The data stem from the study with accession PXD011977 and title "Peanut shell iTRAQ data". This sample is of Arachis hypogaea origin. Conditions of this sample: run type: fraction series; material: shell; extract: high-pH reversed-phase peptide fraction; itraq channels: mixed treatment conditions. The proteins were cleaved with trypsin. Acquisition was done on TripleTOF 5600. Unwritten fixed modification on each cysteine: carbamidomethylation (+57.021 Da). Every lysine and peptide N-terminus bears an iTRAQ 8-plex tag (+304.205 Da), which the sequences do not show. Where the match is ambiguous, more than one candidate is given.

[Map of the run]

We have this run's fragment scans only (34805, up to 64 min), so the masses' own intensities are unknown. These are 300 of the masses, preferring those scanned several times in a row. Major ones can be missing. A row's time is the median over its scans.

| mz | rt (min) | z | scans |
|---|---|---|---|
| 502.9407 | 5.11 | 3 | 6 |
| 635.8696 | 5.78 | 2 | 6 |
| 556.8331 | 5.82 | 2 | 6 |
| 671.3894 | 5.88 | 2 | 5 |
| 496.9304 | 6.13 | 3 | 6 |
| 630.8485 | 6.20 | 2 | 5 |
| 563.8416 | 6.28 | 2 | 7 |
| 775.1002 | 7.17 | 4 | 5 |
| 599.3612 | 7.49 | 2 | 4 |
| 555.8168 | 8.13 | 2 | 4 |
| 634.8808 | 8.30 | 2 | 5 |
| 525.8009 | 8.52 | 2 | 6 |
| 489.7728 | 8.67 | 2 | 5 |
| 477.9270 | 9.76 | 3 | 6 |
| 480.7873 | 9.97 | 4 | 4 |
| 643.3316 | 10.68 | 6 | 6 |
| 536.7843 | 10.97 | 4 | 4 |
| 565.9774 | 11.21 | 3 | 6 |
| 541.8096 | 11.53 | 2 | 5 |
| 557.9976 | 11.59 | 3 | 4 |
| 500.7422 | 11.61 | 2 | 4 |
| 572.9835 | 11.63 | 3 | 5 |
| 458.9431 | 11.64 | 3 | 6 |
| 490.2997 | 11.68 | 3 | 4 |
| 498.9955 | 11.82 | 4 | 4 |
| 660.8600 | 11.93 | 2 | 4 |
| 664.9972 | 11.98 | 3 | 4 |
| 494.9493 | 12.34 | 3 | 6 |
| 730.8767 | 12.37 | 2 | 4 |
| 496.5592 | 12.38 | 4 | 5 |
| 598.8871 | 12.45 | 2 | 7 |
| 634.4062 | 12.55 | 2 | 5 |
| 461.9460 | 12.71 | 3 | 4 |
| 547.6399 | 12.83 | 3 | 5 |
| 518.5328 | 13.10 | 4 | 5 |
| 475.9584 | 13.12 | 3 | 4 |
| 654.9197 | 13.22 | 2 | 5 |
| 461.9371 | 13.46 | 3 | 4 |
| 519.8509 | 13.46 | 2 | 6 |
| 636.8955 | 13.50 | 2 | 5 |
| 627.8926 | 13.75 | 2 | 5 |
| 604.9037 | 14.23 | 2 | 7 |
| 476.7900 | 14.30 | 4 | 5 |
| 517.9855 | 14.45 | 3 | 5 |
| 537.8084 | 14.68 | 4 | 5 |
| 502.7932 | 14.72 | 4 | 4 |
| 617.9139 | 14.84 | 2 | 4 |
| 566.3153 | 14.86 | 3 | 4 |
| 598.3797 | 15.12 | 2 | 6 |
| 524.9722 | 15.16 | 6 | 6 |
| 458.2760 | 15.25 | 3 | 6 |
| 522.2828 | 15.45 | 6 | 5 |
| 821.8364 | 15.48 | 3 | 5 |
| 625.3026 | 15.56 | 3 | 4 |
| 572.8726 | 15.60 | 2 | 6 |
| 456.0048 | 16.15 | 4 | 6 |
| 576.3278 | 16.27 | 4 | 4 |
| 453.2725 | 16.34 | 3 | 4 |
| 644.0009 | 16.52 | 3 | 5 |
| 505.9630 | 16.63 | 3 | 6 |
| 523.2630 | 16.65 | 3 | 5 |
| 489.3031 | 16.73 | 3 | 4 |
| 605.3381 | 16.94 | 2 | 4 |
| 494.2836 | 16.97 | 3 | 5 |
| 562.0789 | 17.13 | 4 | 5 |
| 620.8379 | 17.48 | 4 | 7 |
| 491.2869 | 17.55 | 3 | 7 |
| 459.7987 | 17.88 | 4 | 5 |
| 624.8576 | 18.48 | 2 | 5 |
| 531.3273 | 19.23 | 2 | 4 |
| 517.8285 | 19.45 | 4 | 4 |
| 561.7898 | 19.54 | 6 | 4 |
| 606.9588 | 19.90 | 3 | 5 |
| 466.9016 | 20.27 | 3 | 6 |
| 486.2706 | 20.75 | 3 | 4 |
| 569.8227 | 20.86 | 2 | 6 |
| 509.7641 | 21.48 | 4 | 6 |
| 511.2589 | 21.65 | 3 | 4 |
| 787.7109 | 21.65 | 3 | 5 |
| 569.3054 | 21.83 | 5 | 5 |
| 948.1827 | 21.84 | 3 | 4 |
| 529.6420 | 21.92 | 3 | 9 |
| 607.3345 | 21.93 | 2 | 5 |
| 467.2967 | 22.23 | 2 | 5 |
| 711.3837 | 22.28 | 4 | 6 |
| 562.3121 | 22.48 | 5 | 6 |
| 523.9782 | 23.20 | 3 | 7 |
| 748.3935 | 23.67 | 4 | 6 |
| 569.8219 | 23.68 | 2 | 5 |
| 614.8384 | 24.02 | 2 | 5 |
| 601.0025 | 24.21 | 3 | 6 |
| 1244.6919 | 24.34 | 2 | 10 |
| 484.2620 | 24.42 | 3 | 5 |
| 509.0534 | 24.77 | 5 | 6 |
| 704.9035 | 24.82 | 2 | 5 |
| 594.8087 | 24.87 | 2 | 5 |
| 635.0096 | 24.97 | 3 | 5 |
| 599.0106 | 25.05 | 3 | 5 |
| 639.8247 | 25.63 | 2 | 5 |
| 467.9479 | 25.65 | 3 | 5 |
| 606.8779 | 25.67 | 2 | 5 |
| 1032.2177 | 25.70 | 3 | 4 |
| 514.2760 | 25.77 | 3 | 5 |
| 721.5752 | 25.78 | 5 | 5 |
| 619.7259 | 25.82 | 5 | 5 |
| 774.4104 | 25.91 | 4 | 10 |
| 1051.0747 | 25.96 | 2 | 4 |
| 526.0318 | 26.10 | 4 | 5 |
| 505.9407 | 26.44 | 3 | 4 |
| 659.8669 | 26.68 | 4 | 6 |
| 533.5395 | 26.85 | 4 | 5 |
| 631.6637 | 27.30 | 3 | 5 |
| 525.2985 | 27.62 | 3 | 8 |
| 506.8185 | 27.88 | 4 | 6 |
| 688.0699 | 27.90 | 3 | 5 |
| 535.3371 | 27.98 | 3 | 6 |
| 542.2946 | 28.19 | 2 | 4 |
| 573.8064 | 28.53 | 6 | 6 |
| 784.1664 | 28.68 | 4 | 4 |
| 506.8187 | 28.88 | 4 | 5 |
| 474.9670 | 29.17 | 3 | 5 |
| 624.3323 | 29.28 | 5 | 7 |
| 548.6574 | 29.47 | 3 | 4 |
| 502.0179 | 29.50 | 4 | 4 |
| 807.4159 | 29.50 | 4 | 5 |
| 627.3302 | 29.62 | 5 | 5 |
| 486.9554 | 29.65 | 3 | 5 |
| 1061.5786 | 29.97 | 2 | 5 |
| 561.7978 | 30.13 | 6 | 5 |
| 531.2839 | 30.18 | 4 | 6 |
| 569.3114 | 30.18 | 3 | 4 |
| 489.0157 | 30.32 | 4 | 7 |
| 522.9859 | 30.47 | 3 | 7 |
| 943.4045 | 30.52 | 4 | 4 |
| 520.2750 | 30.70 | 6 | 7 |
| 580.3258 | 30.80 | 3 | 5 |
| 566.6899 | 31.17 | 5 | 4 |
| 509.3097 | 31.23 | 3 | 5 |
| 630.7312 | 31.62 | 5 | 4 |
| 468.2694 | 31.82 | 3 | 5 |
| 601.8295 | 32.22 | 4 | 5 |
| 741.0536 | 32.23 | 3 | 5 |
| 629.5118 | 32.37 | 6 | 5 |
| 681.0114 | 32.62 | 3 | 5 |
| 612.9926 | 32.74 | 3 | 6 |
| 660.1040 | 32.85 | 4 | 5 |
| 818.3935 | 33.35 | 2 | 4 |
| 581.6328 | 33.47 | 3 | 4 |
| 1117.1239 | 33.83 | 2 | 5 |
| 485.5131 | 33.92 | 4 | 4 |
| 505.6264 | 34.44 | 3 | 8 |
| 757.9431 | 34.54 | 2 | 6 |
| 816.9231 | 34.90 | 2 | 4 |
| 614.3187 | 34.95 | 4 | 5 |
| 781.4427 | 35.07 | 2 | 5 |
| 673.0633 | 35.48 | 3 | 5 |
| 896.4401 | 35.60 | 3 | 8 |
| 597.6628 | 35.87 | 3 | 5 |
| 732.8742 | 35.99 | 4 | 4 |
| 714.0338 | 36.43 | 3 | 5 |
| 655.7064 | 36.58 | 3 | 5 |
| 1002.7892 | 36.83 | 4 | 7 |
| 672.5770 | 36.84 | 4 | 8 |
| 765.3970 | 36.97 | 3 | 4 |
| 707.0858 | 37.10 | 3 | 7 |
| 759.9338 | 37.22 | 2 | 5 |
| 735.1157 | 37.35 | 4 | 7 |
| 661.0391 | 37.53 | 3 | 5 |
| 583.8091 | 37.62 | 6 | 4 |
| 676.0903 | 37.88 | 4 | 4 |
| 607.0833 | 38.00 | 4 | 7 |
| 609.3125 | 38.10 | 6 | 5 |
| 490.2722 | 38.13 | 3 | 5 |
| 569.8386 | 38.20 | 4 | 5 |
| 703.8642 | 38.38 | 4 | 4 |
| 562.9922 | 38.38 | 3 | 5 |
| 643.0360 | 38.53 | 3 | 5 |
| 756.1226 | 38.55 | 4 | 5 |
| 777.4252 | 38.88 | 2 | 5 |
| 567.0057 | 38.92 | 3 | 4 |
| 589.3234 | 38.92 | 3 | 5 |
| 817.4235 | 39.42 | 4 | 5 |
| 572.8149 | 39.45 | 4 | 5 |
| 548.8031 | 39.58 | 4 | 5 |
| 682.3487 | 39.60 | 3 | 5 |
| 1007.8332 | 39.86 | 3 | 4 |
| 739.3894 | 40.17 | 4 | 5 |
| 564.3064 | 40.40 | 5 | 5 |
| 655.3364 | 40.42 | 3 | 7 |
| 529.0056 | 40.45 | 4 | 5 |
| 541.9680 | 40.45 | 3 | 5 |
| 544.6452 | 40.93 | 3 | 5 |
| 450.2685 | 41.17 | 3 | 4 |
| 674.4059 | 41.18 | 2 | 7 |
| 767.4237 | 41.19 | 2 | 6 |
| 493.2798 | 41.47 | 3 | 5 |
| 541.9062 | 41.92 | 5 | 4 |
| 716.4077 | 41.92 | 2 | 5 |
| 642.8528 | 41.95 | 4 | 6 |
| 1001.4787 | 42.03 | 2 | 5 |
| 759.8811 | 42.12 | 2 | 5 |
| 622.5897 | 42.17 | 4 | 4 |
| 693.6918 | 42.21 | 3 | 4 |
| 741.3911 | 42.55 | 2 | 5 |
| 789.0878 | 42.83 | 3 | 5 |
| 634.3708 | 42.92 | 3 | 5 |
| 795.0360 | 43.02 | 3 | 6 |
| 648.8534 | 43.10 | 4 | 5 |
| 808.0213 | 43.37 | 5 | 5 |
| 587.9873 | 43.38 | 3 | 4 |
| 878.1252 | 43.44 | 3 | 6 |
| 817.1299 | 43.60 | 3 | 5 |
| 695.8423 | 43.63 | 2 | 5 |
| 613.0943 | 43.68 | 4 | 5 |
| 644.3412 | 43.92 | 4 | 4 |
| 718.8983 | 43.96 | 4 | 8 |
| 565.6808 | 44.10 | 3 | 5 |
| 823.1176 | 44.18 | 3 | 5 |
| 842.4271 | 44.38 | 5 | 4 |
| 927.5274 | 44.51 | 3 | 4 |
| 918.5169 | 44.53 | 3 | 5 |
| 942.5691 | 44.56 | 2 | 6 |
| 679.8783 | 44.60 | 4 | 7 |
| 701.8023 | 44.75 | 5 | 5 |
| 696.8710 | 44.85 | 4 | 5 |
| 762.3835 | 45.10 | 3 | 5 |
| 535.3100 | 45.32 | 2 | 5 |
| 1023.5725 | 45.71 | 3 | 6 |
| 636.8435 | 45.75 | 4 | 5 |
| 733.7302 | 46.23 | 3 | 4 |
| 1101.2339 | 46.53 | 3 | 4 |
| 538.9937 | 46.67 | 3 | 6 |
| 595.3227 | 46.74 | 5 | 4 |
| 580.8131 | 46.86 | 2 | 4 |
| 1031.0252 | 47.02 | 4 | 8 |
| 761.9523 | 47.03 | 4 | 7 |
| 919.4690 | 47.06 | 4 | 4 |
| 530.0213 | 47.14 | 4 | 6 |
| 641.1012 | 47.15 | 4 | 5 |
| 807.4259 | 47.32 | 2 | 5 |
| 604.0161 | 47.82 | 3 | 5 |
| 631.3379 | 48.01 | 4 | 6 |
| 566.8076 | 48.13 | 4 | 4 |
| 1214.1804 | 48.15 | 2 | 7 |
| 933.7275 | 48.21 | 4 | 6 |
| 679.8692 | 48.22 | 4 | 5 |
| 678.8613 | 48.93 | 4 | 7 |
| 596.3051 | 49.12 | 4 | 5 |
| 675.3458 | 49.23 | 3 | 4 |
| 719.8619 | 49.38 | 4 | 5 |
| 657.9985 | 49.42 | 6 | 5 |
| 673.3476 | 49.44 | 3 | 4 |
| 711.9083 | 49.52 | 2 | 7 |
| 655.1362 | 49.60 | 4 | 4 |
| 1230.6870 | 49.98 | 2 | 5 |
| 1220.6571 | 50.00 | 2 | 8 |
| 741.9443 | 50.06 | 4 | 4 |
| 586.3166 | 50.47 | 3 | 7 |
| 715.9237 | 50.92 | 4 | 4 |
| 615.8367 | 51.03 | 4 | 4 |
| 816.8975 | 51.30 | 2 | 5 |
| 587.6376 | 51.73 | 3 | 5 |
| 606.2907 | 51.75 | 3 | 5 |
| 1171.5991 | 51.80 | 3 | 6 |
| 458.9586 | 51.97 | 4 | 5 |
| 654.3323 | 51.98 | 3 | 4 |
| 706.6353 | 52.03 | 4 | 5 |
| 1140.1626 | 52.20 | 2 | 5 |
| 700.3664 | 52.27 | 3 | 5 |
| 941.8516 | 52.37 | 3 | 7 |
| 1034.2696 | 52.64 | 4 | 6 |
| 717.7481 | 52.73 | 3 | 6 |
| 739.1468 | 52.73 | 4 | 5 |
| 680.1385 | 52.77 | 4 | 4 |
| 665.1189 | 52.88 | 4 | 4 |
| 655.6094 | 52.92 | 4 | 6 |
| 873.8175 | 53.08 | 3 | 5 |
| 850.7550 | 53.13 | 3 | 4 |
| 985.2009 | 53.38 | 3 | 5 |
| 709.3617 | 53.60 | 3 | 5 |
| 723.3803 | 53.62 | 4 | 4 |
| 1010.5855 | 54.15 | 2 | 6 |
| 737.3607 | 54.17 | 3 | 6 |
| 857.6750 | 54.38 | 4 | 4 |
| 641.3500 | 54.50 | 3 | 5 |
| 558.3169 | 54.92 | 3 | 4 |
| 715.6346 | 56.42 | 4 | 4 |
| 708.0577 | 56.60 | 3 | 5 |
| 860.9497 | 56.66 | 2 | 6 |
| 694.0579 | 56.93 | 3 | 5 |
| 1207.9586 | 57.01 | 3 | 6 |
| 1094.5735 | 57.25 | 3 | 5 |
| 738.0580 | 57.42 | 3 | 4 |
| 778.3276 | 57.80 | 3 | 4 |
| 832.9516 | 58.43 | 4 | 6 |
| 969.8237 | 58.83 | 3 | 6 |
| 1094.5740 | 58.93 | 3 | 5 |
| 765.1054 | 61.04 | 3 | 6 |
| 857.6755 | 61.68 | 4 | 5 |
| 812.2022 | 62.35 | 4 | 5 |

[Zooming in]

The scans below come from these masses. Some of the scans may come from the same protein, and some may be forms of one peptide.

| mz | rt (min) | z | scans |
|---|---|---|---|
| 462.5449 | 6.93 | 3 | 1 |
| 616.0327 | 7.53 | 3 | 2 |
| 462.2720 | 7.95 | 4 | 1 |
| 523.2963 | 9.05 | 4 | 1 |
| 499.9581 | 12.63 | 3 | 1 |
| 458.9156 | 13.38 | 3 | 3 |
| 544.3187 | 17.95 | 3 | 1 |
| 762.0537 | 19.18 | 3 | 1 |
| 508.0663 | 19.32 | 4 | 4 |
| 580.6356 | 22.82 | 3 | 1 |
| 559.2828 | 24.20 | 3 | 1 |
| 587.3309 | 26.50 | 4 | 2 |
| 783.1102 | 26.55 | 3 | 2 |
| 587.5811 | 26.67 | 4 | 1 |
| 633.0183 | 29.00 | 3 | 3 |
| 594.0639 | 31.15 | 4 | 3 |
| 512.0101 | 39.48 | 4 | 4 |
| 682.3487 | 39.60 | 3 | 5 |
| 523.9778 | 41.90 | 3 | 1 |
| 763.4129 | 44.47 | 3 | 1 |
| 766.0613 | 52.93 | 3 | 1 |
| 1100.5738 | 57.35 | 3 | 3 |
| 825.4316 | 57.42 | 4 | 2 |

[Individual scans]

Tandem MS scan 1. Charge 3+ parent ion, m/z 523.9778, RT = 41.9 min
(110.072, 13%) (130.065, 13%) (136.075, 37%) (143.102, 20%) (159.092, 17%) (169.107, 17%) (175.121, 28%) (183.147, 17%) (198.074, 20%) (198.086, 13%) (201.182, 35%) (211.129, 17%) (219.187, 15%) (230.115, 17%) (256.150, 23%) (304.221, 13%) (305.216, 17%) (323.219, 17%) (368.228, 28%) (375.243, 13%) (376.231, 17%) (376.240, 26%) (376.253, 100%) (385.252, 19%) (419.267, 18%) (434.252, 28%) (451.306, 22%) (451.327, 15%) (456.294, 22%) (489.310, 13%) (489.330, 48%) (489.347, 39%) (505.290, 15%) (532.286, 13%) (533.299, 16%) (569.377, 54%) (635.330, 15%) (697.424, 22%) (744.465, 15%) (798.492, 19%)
Fragment assignments: 175.121 [y1 +R], 385.252 [y3 +PI], 456.294 [y4 +A], 569.377 [y5 +L], 697.424 [y6 +Q], 798.492 [y7 +T], 376.253 [b1 +A], 489.330 [b2 +I], 368.228 [y3-NH3], 159.092 [immonium W]
Candidates: {"AIPWTQLAPIR": "99%"}

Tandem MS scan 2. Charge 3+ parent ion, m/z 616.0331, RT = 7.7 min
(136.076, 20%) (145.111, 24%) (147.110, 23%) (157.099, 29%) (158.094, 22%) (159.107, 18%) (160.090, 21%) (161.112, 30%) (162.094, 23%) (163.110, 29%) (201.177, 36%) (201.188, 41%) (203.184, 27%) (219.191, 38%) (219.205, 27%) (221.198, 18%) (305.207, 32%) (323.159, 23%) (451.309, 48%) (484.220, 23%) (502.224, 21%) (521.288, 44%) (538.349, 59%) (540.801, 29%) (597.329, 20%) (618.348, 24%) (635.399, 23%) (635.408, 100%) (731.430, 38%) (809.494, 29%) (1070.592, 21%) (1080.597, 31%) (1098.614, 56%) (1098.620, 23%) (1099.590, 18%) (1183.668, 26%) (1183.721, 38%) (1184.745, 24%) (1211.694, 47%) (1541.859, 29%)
Fragment assignments: 451.309 [y1 +K], 538.349 [y2 +S], 635.399 [y3 +P], 1098.620 [b8], 1211.694 [b9 +L], 809.494 [b5-H2O], 1080.597 [b8-H2O], 540.801 [b8-H2O++]
Candidates: {"PRPATPSSLPSK": "70%", "something else": "30%"}

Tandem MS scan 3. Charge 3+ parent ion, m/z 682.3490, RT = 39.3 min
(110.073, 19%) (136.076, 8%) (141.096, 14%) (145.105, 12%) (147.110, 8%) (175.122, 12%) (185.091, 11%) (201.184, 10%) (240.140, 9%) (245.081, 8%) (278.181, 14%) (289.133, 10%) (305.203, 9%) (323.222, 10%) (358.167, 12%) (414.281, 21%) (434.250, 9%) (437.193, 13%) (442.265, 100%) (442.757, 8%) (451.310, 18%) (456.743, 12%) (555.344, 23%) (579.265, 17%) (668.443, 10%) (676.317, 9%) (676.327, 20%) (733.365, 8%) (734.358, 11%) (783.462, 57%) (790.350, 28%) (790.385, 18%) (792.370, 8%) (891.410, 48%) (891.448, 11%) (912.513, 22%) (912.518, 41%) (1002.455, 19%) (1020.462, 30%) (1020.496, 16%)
Fragment assignments: 175.122 [y1 +R], 437.193 [y3 +MM], 579.265 [y5 +AA], 676.327 [y6 +P], 790.385 [y8 +GG], 891.410 [y9 +T], 1020.462 [y10 +E], 442.265 [b1 +H], 278.181 [b2++ +I], 668.443 [b3 +L], 783.462 [b4 +D], 912.513 [b5 +E], 289.133 [y2-NH3], 1002.455 [y10-H2O], 414.281 [a1], 110.073 [immonium H]
Candidates: {"HILDEIETGGPAAMMR": "99%"}

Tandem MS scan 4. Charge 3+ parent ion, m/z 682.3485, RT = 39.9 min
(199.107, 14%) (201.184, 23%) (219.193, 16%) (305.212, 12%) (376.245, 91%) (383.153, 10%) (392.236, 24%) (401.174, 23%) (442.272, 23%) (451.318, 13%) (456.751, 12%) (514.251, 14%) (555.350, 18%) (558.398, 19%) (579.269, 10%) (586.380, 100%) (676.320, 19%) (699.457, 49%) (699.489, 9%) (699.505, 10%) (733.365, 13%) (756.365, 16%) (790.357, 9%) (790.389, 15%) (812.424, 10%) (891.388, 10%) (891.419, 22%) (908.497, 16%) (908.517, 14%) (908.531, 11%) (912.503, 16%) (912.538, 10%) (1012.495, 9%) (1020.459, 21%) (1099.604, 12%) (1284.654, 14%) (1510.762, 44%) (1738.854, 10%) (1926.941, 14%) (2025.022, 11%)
The same precursor as scan 3. The peaks in common include scan 3's b1, b5, y5, y6, y9 and y10.
Fragment assignments: 579.269 [y5], 676.320 [y6 +P], 790.357 [y8 +GG], 891.419 [y9 +T], 1020.459 [y10 +E], 442.272 [b1 +H], 555.350 [b2 +I], 392.236 [b4++ +LD], 912.503 [b5 +E], 456.751 [b5++], 305.212 [intact tag]
Candidates: {"HILDEIETGGPAAMMR": "99%"}

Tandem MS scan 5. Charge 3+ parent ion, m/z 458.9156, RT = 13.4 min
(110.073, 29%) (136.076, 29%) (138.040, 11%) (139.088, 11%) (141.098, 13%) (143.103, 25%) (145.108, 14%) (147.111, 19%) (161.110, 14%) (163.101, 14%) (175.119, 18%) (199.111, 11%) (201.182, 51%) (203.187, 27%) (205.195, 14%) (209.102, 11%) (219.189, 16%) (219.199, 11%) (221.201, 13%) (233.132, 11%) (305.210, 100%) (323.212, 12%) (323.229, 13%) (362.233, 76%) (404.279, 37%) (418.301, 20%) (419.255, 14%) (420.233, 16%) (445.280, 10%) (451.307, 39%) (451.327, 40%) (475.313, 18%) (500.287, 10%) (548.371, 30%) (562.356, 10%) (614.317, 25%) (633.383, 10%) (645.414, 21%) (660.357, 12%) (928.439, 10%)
Fragment assignments: 175.119 [y1 +R], 500.287 [y4 +PID], 614.317 [y5 +N], 404.279 [b1 +V], 305.210 [intact tag]
Candidates: {"VVEENPIDR": "90%"}

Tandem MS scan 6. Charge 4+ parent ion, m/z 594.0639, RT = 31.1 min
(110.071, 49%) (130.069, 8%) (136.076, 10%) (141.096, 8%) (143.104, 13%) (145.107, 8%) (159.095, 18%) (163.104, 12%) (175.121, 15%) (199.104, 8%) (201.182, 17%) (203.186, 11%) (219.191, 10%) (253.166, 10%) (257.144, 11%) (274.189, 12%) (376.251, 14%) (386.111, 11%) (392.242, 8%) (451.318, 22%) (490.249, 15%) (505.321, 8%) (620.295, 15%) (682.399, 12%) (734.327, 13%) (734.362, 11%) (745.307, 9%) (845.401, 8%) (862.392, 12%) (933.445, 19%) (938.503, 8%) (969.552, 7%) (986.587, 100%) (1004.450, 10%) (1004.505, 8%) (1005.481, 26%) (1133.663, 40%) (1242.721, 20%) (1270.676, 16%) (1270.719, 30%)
Fragment assignments: 175.121 [y1 +R], 274.189 [y2 +V], 620.295 [y4 +CW], 734.327 [y5 +N], 862.392 [y6 +Q], 933.445 [y7 +A], 392.242 [b1 +S], 505.321 [b2 +L], 986.587 [b6], 1133.663 [b7 +F], 1270.719 [b8 +H], 969.552 [b6-NH3], 1242.721 [a8], 110.071 [immonium H]
Candidates: {"SLLRPDFHVAAQNCWVR": "99%"}

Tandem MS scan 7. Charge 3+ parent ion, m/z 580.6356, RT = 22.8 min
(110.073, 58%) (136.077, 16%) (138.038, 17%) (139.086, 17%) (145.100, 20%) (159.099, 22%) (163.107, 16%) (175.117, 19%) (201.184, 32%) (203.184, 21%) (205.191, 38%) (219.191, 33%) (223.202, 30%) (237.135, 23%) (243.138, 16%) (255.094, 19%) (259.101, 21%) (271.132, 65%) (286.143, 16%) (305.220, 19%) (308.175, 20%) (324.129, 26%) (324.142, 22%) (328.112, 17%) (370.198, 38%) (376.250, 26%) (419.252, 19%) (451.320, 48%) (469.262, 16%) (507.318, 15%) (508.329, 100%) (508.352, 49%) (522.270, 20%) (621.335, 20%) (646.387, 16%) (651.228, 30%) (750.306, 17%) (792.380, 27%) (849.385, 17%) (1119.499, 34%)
Fragment assignments: no ion series assigned
Candidates: no confident match

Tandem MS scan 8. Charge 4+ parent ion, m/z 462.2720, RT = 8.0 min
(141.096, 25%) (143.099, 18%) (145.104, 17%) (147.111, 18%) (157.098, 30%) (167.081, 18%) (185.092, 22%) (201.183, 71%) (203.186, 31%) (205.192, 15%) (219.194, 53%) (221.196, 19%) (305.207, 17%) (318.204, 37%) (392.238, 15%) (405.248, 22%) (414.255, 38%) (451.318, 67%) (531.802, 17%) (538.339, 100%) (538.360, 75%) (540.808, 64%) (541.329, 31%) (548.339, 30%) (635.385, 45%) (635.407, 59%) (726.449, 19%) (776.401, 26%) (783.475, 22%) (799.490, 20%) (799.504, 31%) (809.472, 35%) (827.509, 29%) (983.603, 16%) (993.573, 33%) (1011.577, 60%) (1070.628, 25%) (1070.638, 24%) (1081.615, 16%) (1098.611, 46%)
Fragment assignments: 451.318 [y1 +K], 538.360 [y2 +S], 635.407 [y3 +P], 318.204 [y3++], 726.449 [b4], 827.509 [b5 +T], 414.255 [b5++], 1011.577 [b7 +PS], 1098.611 [b8 +S], 405.248 [b5-H2O++], 993.573 [b7-H2O], 1081.615 [b8-NH3], 540.808 [b8-H2O++], 799.504 [a5], 1070.628 [a8], 157.098 [int. PS-CO], 167.081 [int. PS-H2O], 185.092 [int. PS]
Candidates: {"PRPATPSSLPSK": "99%"}

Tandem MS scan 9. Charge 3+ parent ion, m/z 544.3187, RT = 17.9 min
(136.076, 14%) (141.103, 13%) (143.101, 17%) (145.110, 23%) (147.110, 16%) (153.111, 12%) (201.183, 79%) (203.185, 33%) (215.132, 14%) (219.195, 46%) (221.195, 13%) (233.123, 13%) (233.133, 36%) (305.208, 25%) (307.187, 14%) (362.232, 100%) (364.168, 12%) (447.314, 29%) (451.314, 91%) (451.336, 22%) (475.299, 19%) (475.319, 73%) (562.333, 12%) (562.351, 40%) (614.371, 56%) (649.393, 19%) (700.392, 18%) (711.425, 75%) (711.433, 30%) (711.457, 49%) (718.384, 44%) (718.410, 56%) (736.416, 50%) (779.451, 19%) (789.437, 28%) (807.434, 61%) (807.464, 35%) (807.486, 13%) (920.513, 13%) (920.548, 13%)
Fragment assignments: 451.314 [y1 +K], 614.371 [y2 +Y], 711.433 [y3 +P], 362.232 [b1 +G], 475.319 [b2 +I], 562.351 [b3 +S], 649.393 [b4 +S], 736.416 [b5 +S], 807.464 [b6 +A], 920.548 [b7 +L], 807.486 [y4-NH3], 718.410 [b5-H2O], 789.437 [b6-H2O], 447.314 [a2], 136.076 [immonium Y]
Candidates: {"GISSSALPYK": "99%"}

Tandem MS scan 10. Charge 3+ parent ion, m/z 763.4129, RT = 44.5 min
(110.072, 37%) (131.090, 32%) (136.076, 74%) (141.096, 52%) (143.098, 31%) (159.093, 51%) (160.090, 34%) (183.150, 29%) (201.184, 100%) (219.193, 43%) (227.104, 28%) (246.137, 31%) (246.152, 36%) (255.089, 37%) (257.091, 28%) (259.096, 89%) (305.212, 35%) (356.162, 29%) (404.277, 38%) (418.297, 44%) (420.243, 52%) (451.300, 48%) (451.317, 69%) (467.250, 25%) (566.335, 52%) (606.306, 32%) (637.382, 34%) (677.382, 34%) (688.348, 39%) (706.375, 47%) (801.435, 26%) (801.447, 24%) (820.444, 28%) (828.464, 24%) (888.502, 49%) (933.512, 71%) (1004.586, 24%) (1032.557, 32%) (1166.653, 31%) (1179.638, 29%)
Fragment assignments: 451.317 [y1 +K], 566.335 [y2 +D], 637.382 [y3 +A], 418.297 [b1 +L], 888.502 [b6], 1179.638 [b9 +FGS], 305.212 [intact tag]
Candidates: {"LANLGDFGSPEFVADK": "85%", "something else": "15%"}

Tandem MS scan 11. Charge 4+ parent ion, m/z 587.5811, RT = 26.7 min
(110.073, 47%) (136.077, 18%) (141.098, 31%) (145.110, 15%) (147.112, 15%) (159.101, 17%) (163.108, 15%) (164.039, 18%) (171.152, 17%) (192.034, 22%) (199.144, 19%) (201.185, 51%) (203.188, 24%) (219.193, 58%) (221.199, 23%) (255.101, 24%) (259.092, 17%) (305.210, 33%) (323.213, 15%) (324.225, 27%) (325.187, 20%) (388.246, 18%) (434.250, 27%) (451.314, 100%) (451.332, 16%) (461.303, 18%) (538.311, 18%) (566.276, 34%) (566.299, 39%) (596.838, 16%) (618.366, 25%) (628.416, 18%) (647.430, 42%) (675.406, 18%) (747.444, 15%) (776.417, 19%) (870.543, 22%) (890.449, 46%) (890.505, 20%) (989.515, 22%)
Fragment assignments: 451.314 [y1 +K], 647.430 [y3 +PV], 324.225 [y3++], 388.246 [y4++ +Q], 566.299 [b2 +TC], 776.417 [b4 +PL], 890.449 [b5 +N], 989.515 [b6 +V], 305.210 [intact tag]
Candidates: {"TCPLNVVVVGGN[Deamidated]GQPVK": "60%", "TCPLNVVVVGGNGQPVK selected as M+1": "10%", "TCPLNVVVVGGNGQ[Deamidated]PVK": "5%", "something else": "25%"}

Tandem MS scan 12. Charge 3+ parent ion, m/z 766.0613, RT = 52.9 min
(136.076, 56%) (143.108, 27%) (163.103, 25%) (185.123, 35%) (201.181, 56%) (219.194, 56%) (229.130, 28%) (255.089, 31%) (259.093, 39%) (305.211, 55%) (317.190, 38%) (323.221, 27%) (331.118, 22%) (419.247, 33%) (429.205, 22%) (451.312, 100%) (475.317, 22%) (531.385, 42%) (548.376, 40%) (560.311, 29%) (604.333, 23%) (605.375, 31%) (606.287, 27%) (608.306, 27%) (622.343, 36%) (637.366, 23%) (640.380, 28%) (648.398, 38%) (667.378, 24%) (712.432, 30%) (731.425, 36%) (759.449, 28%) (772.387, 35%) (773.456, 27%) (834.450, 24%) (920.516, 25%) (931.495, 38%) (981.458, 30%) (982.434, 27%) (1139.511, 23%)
Fragment assignments: no ion series assigned
Candidates: no reliable match

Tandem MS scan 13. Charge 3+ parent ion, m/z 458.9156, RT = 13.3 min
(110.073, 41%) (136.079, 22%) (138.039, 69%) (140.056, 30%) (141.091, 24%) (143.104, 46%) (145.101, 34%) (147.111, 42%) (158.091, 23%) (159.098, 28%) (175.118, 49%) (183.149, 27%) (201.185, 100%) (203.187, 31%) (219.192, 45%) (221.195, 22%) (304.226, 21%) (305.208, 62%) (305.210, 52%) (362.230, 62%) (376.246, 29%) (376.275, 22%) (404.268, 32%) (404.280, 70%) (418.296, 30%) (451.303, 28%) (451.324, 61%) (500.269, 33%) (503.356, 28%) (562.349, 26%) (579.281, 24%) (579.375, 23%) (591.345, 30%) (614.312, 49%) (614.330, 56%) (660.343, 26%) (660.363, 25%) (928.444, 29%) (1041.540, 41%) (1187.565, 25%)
The same precursor as scan 5 and at about the same time. Shared peaks include scan 5's b1, y1 and y5.
Fragment assignments: 175.118 [y1 +R], 614.330 [y5], 404.280 [b1 +V], 503.356 [b2 +V], 158.091 [y1-NH3], 305.210 [intact tag]
Candidates: {"VVEENPIDR": "90%"}

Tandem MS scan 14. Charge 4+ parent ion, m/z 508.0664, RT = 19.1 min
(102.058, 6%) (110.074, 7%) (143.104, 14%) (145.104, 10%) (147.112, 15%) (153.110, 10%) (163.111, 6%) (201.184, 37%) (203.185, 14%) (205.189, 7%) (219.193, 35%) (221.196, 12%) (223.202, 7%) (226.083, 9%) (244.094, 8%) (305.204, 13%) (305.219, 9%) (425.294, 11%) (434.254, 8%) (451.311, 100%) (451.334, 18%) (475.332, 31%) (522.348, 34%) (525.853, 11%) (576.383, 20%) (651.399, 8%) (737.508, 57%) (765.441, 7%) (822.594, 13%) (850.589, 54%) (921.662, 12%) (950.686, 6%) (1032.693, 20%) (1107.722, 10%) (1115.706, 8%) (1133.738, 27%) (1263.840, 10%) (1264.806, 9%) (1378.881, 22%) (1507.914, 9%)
Fragment assignments: 451.311 [y1 +K], 522.348 [y2 +A], 651.399 [y3 +E], 765.441 [y4 +N], 737.508 [b1 +K], 850.589 [b2 +I], 475.332 [b3++ +V], 525.853 [b4++ +T], 576.383 [b5++ +T], 1378.881 [b7 +LN], 1507.914 [b8 +E], 1032.693 [b4-H2O], 1133.738 [b5-H2O], 822.594 [a2], 921.662 [a3]
Candidates: {"KIVTTLNEAK": "99%"}

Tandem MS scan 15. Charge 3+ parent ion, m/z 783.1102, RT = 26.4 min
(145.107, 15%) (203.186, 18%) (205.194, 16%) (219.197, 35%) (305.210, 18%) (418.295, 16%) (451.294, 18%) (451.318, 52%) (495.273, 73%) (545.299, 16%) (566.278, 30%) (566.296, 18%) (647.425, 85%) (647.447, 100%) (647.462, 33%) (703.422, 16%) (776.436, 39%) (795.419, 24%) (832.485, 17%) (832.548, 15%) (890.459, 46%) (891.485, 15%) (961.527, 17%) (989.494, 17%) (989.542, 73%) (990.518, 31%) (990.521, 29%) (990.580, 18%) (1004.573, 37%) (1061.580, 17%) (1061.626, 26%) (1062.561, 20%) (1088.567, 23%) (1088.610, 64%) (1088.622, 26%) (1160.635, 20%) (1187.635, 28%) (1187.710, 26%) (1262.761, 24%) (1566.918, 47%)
Fragment assignments: 451.318 [y1 +K], 647.447 [y3 +PV], 1004.573 [y7], 1061.580 [y8 +G], 1160.635 [y9 +V], 566.296 [b2 +TC], 776.436 [b4 +PL], 890.459 [b5 +N], 989.542 [b6 +V], 1088.610 [b7 +V]
Candidates: {"TCPLNVVVVGGN[Deamidated]GQPVK": "85%", "TCPLNVVVVGGNGQ[Deamidated]PVK": "5%"}

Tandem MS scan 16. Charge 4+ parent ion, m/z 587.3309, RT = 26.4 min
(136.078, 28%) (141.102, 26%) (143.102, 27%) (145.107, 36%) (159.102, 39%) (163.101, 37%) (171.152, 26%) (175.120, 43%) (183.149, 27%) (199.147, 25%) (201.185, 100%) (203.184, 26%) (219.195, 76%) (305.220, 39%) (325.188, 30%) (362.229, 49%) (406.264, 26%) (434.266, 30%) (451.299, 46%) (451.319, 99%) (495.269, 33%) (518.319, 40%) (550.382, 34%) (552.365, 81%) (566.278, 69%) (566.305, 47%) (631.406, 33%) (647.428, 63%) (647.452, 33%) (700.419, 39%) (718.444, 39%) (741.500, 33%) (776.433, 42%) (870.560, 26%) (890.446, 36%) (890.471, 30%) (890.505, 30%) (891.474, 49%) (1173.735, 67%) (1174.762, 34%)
Relative to scan 15, this peptide measures about 1.01 Da lighter. Shared peaks include that scan's b4, b5 and y1.
Fragment assignments: 451.319 [y1 +K], 550.382 [y2 +V], 647.428 [y3 +P], 406.264 [b1 +T], 776.433 [b4 +CPL], 890.471 [b5 +N]
Candidates: {"TCPLNVVVVGGNGQPVK": "90%"}

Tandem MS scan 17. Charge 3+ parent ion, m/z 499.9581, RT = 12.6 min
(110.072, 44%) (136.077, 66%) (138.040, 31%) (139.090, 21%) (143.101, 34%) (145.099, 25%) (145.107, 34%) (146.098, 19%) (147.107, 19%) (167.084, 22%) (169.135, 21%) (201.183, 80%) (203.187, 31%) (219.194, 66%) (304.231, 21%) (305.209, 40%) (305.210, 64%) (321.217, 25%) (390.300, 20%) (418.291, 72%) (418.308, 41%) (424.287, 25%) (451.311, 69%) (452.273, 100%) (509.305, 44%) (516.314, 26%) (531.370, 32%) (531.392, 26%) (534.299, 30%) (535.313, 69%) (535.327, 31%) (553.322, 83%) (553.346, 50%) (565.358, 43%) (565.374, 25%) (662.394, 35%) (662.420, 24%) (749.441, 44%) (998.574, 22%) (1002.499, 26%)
Fragment assignments: 451.311 [y1 +K], 565.358 [y2 +N], 662.420 [y3 +P], 452.273 [b1 +F], 553.322 [b2 +T], 749.441 [b4 +PV], 535.313 [b2-H2O], 424.287 [a1], 305.209 [intact tag]
Candidates: {"FTPVSPNK": "90%"}

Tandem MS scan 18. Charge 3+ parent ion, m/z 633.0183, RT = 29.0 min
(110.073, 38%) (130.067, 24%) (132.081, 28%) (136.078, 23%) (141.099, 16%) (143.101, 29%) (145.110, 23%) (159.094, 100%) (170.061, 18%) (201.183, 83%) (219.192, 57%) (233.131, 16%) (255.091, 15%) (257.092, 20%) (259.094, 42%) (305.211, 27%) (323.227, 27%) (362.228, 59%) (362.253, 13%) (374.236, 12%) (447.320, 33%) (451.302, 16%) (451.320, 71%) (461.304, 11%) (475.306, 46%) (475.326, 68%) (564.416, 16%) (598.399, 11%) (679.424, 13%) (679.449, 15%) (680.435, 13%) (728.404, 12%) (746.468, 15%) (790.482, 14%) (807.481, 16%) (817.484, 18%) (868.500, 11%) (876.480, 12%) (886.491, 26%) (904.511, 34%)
Fragment assignments: 451.320 [y1 +K], 679.424 [y3 +DL], 807.481 [y4 +Q], 362.228 [b1 +G], 475.326 [b2 +L], 817.484 [b6], 904.511 [b7 +S], 886.491 [b7-H2O], 447.320 [a2], 159.094 [immonium W]
Candidates: {"GLPSSASWQDLK": "99%"}

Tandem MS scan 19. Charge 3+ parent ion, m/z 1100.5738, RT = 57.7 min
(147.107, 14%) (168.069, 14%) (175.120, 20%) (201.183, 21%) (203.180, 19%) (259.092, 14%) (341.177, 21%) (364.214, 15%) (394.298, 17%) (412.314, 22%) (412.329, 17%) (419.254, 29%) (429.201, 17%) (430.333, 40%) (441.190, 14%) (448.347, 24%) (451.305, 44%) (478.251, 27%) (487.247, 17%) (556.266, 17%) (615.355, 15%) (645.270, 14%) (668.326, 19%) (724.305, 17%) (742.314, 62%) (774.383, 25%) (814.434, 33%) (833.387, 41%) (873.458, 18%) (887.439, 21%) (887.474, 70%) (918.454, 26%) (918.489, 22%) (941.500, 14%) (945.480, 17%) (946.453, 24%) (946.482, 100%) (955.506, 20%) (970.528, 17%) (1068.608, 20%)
Fragment assignments: 175.120 [y1 +R], 955.506 [y9], 1068.608 [y10 +I], 615.355 [b2 +YF], 945.480 [b6], 873.458 [b13++], 946.482 [b6 iso1]
Candidates: {"YFVSSGFAFIHANSVADIIAVEAVPVDR selected as M+1": "55%", "FSTVFNHDADSLPRVWTGKEDIR selected as M+1": "10%", "something else": "35%"}

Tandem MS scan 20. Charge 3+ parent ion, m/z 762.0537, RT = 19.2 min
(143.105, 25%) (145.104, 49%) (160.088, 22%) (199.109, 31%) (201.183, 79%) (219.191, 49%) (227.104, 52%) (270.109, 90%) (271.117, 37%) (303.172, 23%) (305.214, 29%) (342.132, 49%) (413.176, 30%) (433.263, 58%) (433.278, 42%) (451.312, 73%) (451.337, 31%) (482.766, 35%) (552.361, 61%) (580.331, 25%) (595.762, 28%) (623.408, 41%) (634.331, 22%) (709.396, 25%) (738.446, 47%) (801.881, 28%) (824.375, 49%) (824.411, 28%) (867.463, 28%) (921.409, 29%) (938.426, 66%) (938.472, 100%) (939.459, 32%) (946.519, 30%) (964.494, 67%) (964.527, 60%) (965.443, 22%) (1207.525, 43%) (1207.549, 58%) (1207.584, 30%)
Fragment assignments: 451.312 [y1 +K], 552.361 [y2 +T], 623.408 [y3 +A], 867.463 [y5 +ED], 964.527 [y6 +P], 482.766 [y6++], 433.278 [b1 +Q], 580.331 [b2 +F], 709.396 [b3 +E], 824.411 [b4 +D], 1207.549 [b8], 946.519 [y6-H2O], 921.409 [b5-NH3], 270.109 [int. PGD], 342.132 [int. PED], 305.214 [intact tag]
Candidates: {"QFEDNPGDLPEDATK": "99%"}

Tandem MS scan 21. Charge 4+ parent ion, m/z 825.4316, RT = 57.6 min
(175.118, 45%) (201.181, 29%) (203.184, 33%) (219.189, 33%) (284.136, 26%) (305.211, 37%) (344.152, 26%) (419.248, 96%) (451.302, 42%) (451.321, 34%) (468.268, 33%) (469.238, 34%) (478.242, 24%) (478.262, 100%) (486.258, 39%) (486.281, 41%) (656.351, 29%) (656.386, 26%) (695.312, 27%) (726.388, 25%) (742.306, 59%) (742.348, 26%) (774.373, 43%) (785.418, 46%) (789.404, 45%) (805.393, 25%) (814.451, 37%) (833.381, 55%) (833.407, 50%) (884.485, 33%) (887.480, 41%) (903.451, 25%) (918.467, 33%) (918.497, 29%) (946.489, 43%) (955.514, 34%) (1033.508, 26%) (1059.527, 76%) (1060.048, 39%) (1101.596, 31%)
Fragment assignments: 175.118 [y1 +R], 486.258 [y4 +PVD], 656.386 [y6 +AV], 785.418 [y7 +E], 884.485 [y8 +V], 955.514 [y9 +A], 478.262 [y9++], 468.268 [b1 +Y], 1059.527 [b17++], 469.238 [y4-NH3], 1060.048 [y20-NH3++], 305.211 [intact tag]
Candidates: {"YFVSSGFAFIHANSVADIIAVEAVPVDR": "90%"}

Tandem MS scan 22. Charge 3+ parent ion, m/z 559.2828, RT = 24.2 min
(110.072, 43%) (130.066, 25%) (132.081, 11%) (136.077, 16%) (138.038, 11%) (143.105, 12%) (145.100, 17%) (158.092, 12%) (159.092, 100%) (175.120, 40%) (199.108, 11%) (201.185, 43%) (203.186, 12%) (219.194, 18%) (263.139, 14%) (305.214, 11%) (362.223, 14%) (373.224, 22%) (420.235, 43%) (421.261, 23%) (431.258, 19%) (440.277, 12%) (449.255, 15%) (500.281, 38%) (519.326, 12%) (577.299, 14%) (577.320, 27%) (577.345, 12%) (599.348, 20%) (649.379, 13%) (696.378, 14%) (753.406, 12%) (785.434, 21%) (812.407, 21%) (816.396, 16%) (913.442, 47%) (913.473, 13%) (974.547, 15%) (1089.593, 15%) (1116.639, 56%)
Fragment assignments: 175.120 [y1 +R], 373.224 [y3 +PT], 816.396 [y6 +EQW], 913.442 [y7 +P], 577.320 [b3 +GSQ], 158.092 [y1-NH3], 431.258 [b2-H2O], 159.092 [immonium W], 305.214 [intact tag]
Candidates: {"GSQWPEQWPTR": "98%"}

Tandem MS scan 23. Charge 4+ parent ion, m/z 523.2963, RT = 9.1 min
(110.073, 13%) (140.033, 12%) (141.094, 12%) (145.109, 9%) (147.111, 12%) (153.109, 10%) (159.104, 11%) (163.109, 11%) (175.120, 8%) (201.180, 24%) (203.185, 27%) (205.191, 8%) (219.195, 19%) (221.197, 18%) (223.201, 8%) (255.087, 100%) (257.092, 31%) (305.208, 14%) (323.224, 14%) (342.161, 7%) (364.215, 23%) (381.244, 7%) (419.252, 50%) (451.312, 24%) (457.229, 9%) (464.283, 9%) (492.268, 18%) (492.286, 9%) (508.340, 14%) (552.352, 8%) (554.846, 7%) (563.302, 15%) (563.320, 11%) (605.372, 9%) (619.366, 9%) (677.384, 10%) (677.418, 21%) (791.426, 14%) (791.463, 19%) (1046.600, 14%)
Fragment assignments: no ion series assigned
Candidates: unassigned

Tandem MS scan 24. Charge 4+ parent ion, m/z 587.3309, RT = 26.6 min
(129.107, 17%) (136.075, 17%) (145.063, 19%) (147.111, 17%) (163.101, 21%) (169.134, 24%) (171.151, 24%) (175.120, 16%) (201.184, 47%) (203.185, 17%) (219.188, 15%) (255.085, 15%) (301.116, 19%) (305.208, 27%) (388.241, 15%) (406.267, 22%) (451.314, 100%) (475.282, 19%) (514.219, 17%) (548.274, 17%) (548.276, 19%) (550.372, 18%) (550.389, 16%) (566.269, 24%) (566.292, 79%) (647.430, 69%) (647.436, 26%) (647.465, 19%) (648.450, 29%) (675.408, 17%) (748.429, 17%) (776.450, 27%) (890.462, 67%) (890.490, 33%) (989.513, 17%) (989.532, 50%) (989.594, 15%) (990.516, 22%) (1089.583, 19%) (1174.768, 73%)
The same precursor as scan 16 and at about the same time. The peaks in common include scan 16's b1, b5, y1, y2 and y3.
Fragment assignments: 451.314 [y1 +K], 550.389 [y2 +V], 647.436 [y3 +P], 406.267 [b1 +T], 566.292 [b2 +C], 890.462 [b5 +PLN], 989.532 [b6 +V], 548.276 [b2-H2O]
Candidates: {"TCPLNVVVVGGNGQPVK": "90%"}

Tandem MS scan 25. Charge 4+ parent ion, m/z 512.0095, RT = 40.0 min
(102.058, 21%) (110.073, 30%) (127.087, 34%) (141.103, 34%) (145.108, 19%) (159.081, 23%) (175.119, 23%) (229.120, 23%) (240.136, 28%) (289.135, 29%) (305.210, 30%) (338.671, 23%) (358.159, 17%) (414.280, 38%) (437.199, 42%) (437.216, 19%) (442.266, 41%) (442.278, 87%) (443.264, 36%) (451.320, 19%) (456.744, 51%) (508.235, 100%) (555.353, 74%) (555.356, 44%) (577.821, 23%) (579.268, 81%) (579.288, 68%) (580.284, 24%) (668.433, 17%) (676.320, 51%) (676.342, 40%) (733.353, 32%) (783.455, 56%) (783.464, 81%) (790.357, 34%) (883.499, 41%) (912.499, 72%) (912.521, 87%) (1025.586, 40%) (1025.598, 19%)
Same neutral mass as scan 4, at another charge and at about the same time. Shared peaks include scan 4's b1, b2, b5, y5, y6 and y8.
Fragment assignments: 175.119 [y1 +R], 437.199 [y3 +MM], 508.235 [y4 +A], 579.268 [y5 +A], 676.320 [y6 +P], 338.671 [y6++], 733.353 [y7 +G], 790.357 [y8 +G], 442.266 [b1 +H], 555.356 [b2 +I], 668.433 [b3 +L], 783.464 [b4 +D], 912.499 [b5 +E], 1025.598 [b6 +I], 577.821 [b7++ +E], 289.135 [y2-NH3], 414.280 [a1], 229.120 [int. LD], 240.136 [int. PAA], 358.159 [int. LDE], 110.073 [immonium H], 305.210 [intact tag]
Candidates: {"HILDEIETGGPAAMMR": "99%"}

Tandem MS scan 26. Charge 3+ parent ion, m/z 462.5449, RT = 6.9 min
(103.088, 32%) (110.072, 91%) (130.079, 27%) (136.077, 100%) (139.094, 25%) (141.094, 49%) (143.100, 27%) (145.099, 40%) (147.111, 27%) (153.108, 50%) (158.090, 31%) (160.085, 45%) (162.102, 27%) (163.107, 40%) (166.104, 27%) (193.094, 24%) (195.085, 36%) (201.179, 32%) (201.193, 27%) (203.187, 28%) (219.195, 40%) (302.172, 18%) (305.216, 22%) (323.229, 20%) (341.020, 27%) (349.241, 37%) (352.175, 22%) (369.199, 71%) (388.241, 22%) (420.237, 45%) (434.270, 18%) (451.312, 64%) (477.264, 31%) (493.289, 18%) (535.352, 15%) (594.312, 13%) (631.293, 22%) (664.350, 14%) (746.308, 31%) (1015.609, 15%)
Fragment assignments: 369.199 [y3 +GHR], 631.293 [y5 +FD], 746.308 [y6 +D], 420.237 [b1 +D], 477.264 [b2 +G], 158.090 [y1-NH3], 352.175 [y3-NH3], 110.072 [immonium H], 136.077 [immonium Y]
Candidates: {"DGYDFDGHR": "98%"}

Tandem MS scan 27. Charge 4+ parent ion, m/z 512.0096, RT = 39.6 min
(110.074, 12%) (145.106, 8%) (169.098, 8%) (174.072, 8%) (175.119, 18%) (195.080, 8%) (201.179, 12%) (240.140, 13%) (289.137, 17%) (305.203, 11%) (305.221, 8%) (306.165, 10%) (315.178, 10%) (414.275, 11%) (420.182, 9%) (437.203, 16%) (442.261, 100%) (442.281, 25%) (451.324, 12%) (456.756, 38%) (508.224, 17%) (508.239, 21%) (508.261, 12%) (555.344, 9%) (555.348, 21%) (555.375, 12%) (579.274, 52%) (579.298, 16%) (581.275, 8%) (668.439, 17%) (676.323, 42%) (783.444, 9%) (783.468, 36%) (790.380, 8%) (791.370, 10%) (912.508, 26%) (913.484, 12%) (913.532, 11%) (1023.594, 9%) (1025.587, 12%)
Same precursor as scan 25 and at about the same time. Recurring here: that scan's b4, b5, b6, y1, y3, y4, y5 and y6.
Fragment assignments: 175.119 [y1 +R], 306.165 [y2 +M], 437.203 [y3 +M], 508.239 [y4 +A], 579.274 [y5 +A], 676.323 [y6 +P], 790.380 [y8 +GG], 555.348 [b2 +HI], 668.439 [b3 +L], 783.468 [b4 +D], 912.508 [b5 +E], 456.756 [b5++], 1025.587 [b6 +I], 289.137 [y2-NH3], 414.275 [a1], 169.098 [int. PA], 110.074 [immonium H]
Candidates: {"HILDEIETGGPAAMMR": "99%"}

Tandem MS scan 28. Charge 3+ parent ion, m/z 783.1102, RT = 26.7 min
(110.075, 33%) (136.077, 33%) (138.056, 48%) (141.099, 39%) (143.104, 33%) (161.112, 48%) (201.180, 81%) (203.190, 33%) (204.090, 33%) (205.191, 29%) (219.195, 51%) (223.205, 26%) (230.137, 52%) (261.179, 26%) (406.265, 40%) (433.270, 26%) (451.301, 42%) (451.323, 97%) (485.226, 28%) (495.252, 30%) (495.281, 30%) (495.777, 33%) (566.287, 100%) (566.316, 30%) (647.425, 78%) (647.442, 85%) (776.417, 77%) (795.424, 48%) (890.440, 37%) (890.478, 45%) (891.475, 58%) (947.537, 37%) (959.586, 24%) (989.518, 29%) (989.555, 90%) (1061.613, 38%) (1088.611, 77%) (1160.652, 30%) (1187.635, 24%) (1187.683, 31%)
Same precursor as scan 15 and at about the same time. The peaks in common include that scan's b2, b5, b6, b7, y1, y3 and y9.
Fragment assignments: 451.323 [y1 +K], 647.442 [y3 +PV], 947.537 [y6 +N[Deamidated]GQ], 1160.652 [y9 +VGG], 406.265 [b1 +T], 566.287 [b2 +C], 776.417 [b4 +PL], 890.478 [b5 +N], 989.555 [b6 +V], 1088.611 [b7 +V], 1187.683 [b8 +V]
Candidates: {"TCPLNVVVVGGN[Deamidated]GQPVK": "75%", "TCPLNVVVVGGNGQPVK selected as M+1": "10%", "TCPLNVVVVGGNGQ[Deamidated]PVK": "5%"}

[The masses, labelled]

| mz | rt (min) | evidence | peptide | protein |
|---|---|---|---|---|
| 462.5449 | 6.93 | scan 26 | DGYDFDGHR | RRM domain-containing protein (A0A445CMI3) |
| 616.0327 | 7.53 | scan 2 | PRPATPSSLPSK (uncertain) | ATP synthase subunit delta', mitochondrial (A0A6B9V7J1), if the peptide is right |
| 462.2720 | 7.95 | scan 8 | PRPATPSSLPSK | ATP synthase subunit delta', mitochondrial (A0A6B9V7J1) |
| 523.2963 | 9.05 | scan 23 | unlabelled | - |
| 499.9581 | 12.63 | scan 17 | FTPVSPNK | Miraculin (A0A444YYM6) |
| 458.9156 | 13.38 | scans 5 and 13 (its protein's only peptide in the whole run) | VVEENPIDR | CHD3-type chromatin-remodeling factor PICKLE (A0A444X676) (rests on one peptide) |
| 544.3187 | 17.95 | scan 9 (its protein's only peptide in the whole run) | GISSSALPYK | Small ribosomal subunit protein uS15 N-terminal domain-containing protein (A0A445ER33) (rests on one peptide) |
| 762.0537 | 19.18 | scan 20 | QFEDNPGDLPEDATK | Methyltransferase (A0A445B4Z9) |
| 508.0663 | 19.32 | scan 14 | KIVTTLNEAK | Triosephosphate isomerase (A0A445BVJ1) |
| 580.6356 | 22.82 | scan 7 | unlabelled | - |
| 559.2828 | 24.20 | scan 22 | GSQWPEQWPTR | Methyltransferase (A0A445B4Z9) |
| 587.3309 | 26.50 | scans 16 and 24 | TCPLNVVVVGGNGQPVK | Miraculin (A0A444YYM6) |
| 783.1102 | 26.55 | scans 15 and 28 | TCPLNVVVVGGN[Deamidated]GQPVK (site uncertain) | Miraculin (A0A444YYM6) |
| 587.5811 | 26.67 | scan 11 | TCPLNVVVVGGN[Deamidated]GQPVK (uncertain) | Miraculin (A0A444YYM6), if the peptide is right |
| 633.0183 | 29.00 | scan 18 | GLPSSASWQDLK | RRM domain-containing protein (A0A445CMI3) |
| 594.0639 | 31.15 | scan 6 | SLLRPDFHVAAQNCWVR | Triosephosphate isomerase (A0A445BVJ1) |
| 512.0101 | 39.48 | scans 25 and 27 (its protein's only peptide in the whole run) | HILDEIETGGPAAMMR | Ankyrin repeat domain-containing protein 2B (A0A6B9V2M1) (rests on one peptide) |
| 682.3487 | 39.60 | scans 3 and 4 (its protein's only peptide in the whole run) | HILDEIETGGPAAMMR | Ankyrin repeat domain-containing protein 2B (A0A6B9V2M1) (rests on one peptide) |
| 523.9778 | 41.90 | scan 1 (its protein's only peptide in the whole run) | AIPWTQLAPIR | AMP-dependent synthetase/ligase domain-containing protein (A0A444XBA2) (rests on one peptide) |
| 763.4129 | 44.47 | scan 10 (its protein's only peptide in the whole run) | LANLGDFGSPEFVADK | Uncharacterized protein (A0A444XXN8) (rests on one peptide) |
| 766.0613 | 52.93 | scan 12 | unlabelled | - |
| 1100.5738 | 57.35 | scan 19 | YFVSSGFAFIHANSVADIIAVEAVPVDR selected as M+1 (uncertain) | ATP synthase subunit delta', mitochondrial (A0A6B9V7J1), if the peptide is right |
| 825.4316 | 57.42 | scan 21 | YFVSSGFAFIHANSVADIIAVEAVPVDR | ATP synthase subunit delta', mitochondrial (A0A6B9V7J1) |

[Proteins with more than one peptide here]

- Scans 6 and 14: 2 peptides of Triosephosphate isomerase (Ahy_A08g039181, A0A445BVJ1). These scans cover residues 22-31 and 54-70 of its 253 residues.
- Scans 8 and 21: 2 peptides of ATP synthase subunit delta', mitochondrial (DS421_19g648370, A0A6B9V7J1). These scans cover residues 58-69 and 128-155 of its 200 residues. Scans 2 and 19 may belong here too.
- Scans 15, 16, 17, 24 and 28: 2 peptides of Miraculin (Ahy_B05g074359, A0A444YYM6). These scans cover residues 80-104 of its 791 residues. Scan 11 may belong here too.
- Scans 18 and 26: 2 peptides of RRM domain-containing protein (Ahy_A06g027043, A0A445CMI3). These scans cover residues 66-74 and 117-128 of its 307 residues.
- Scans 20 and 22: 2 peptides of Methyltransferase (Ahy_A10g048378, A0A445B4Z9). These scans cover residues 79-93 and 571-581 of its 783 residues.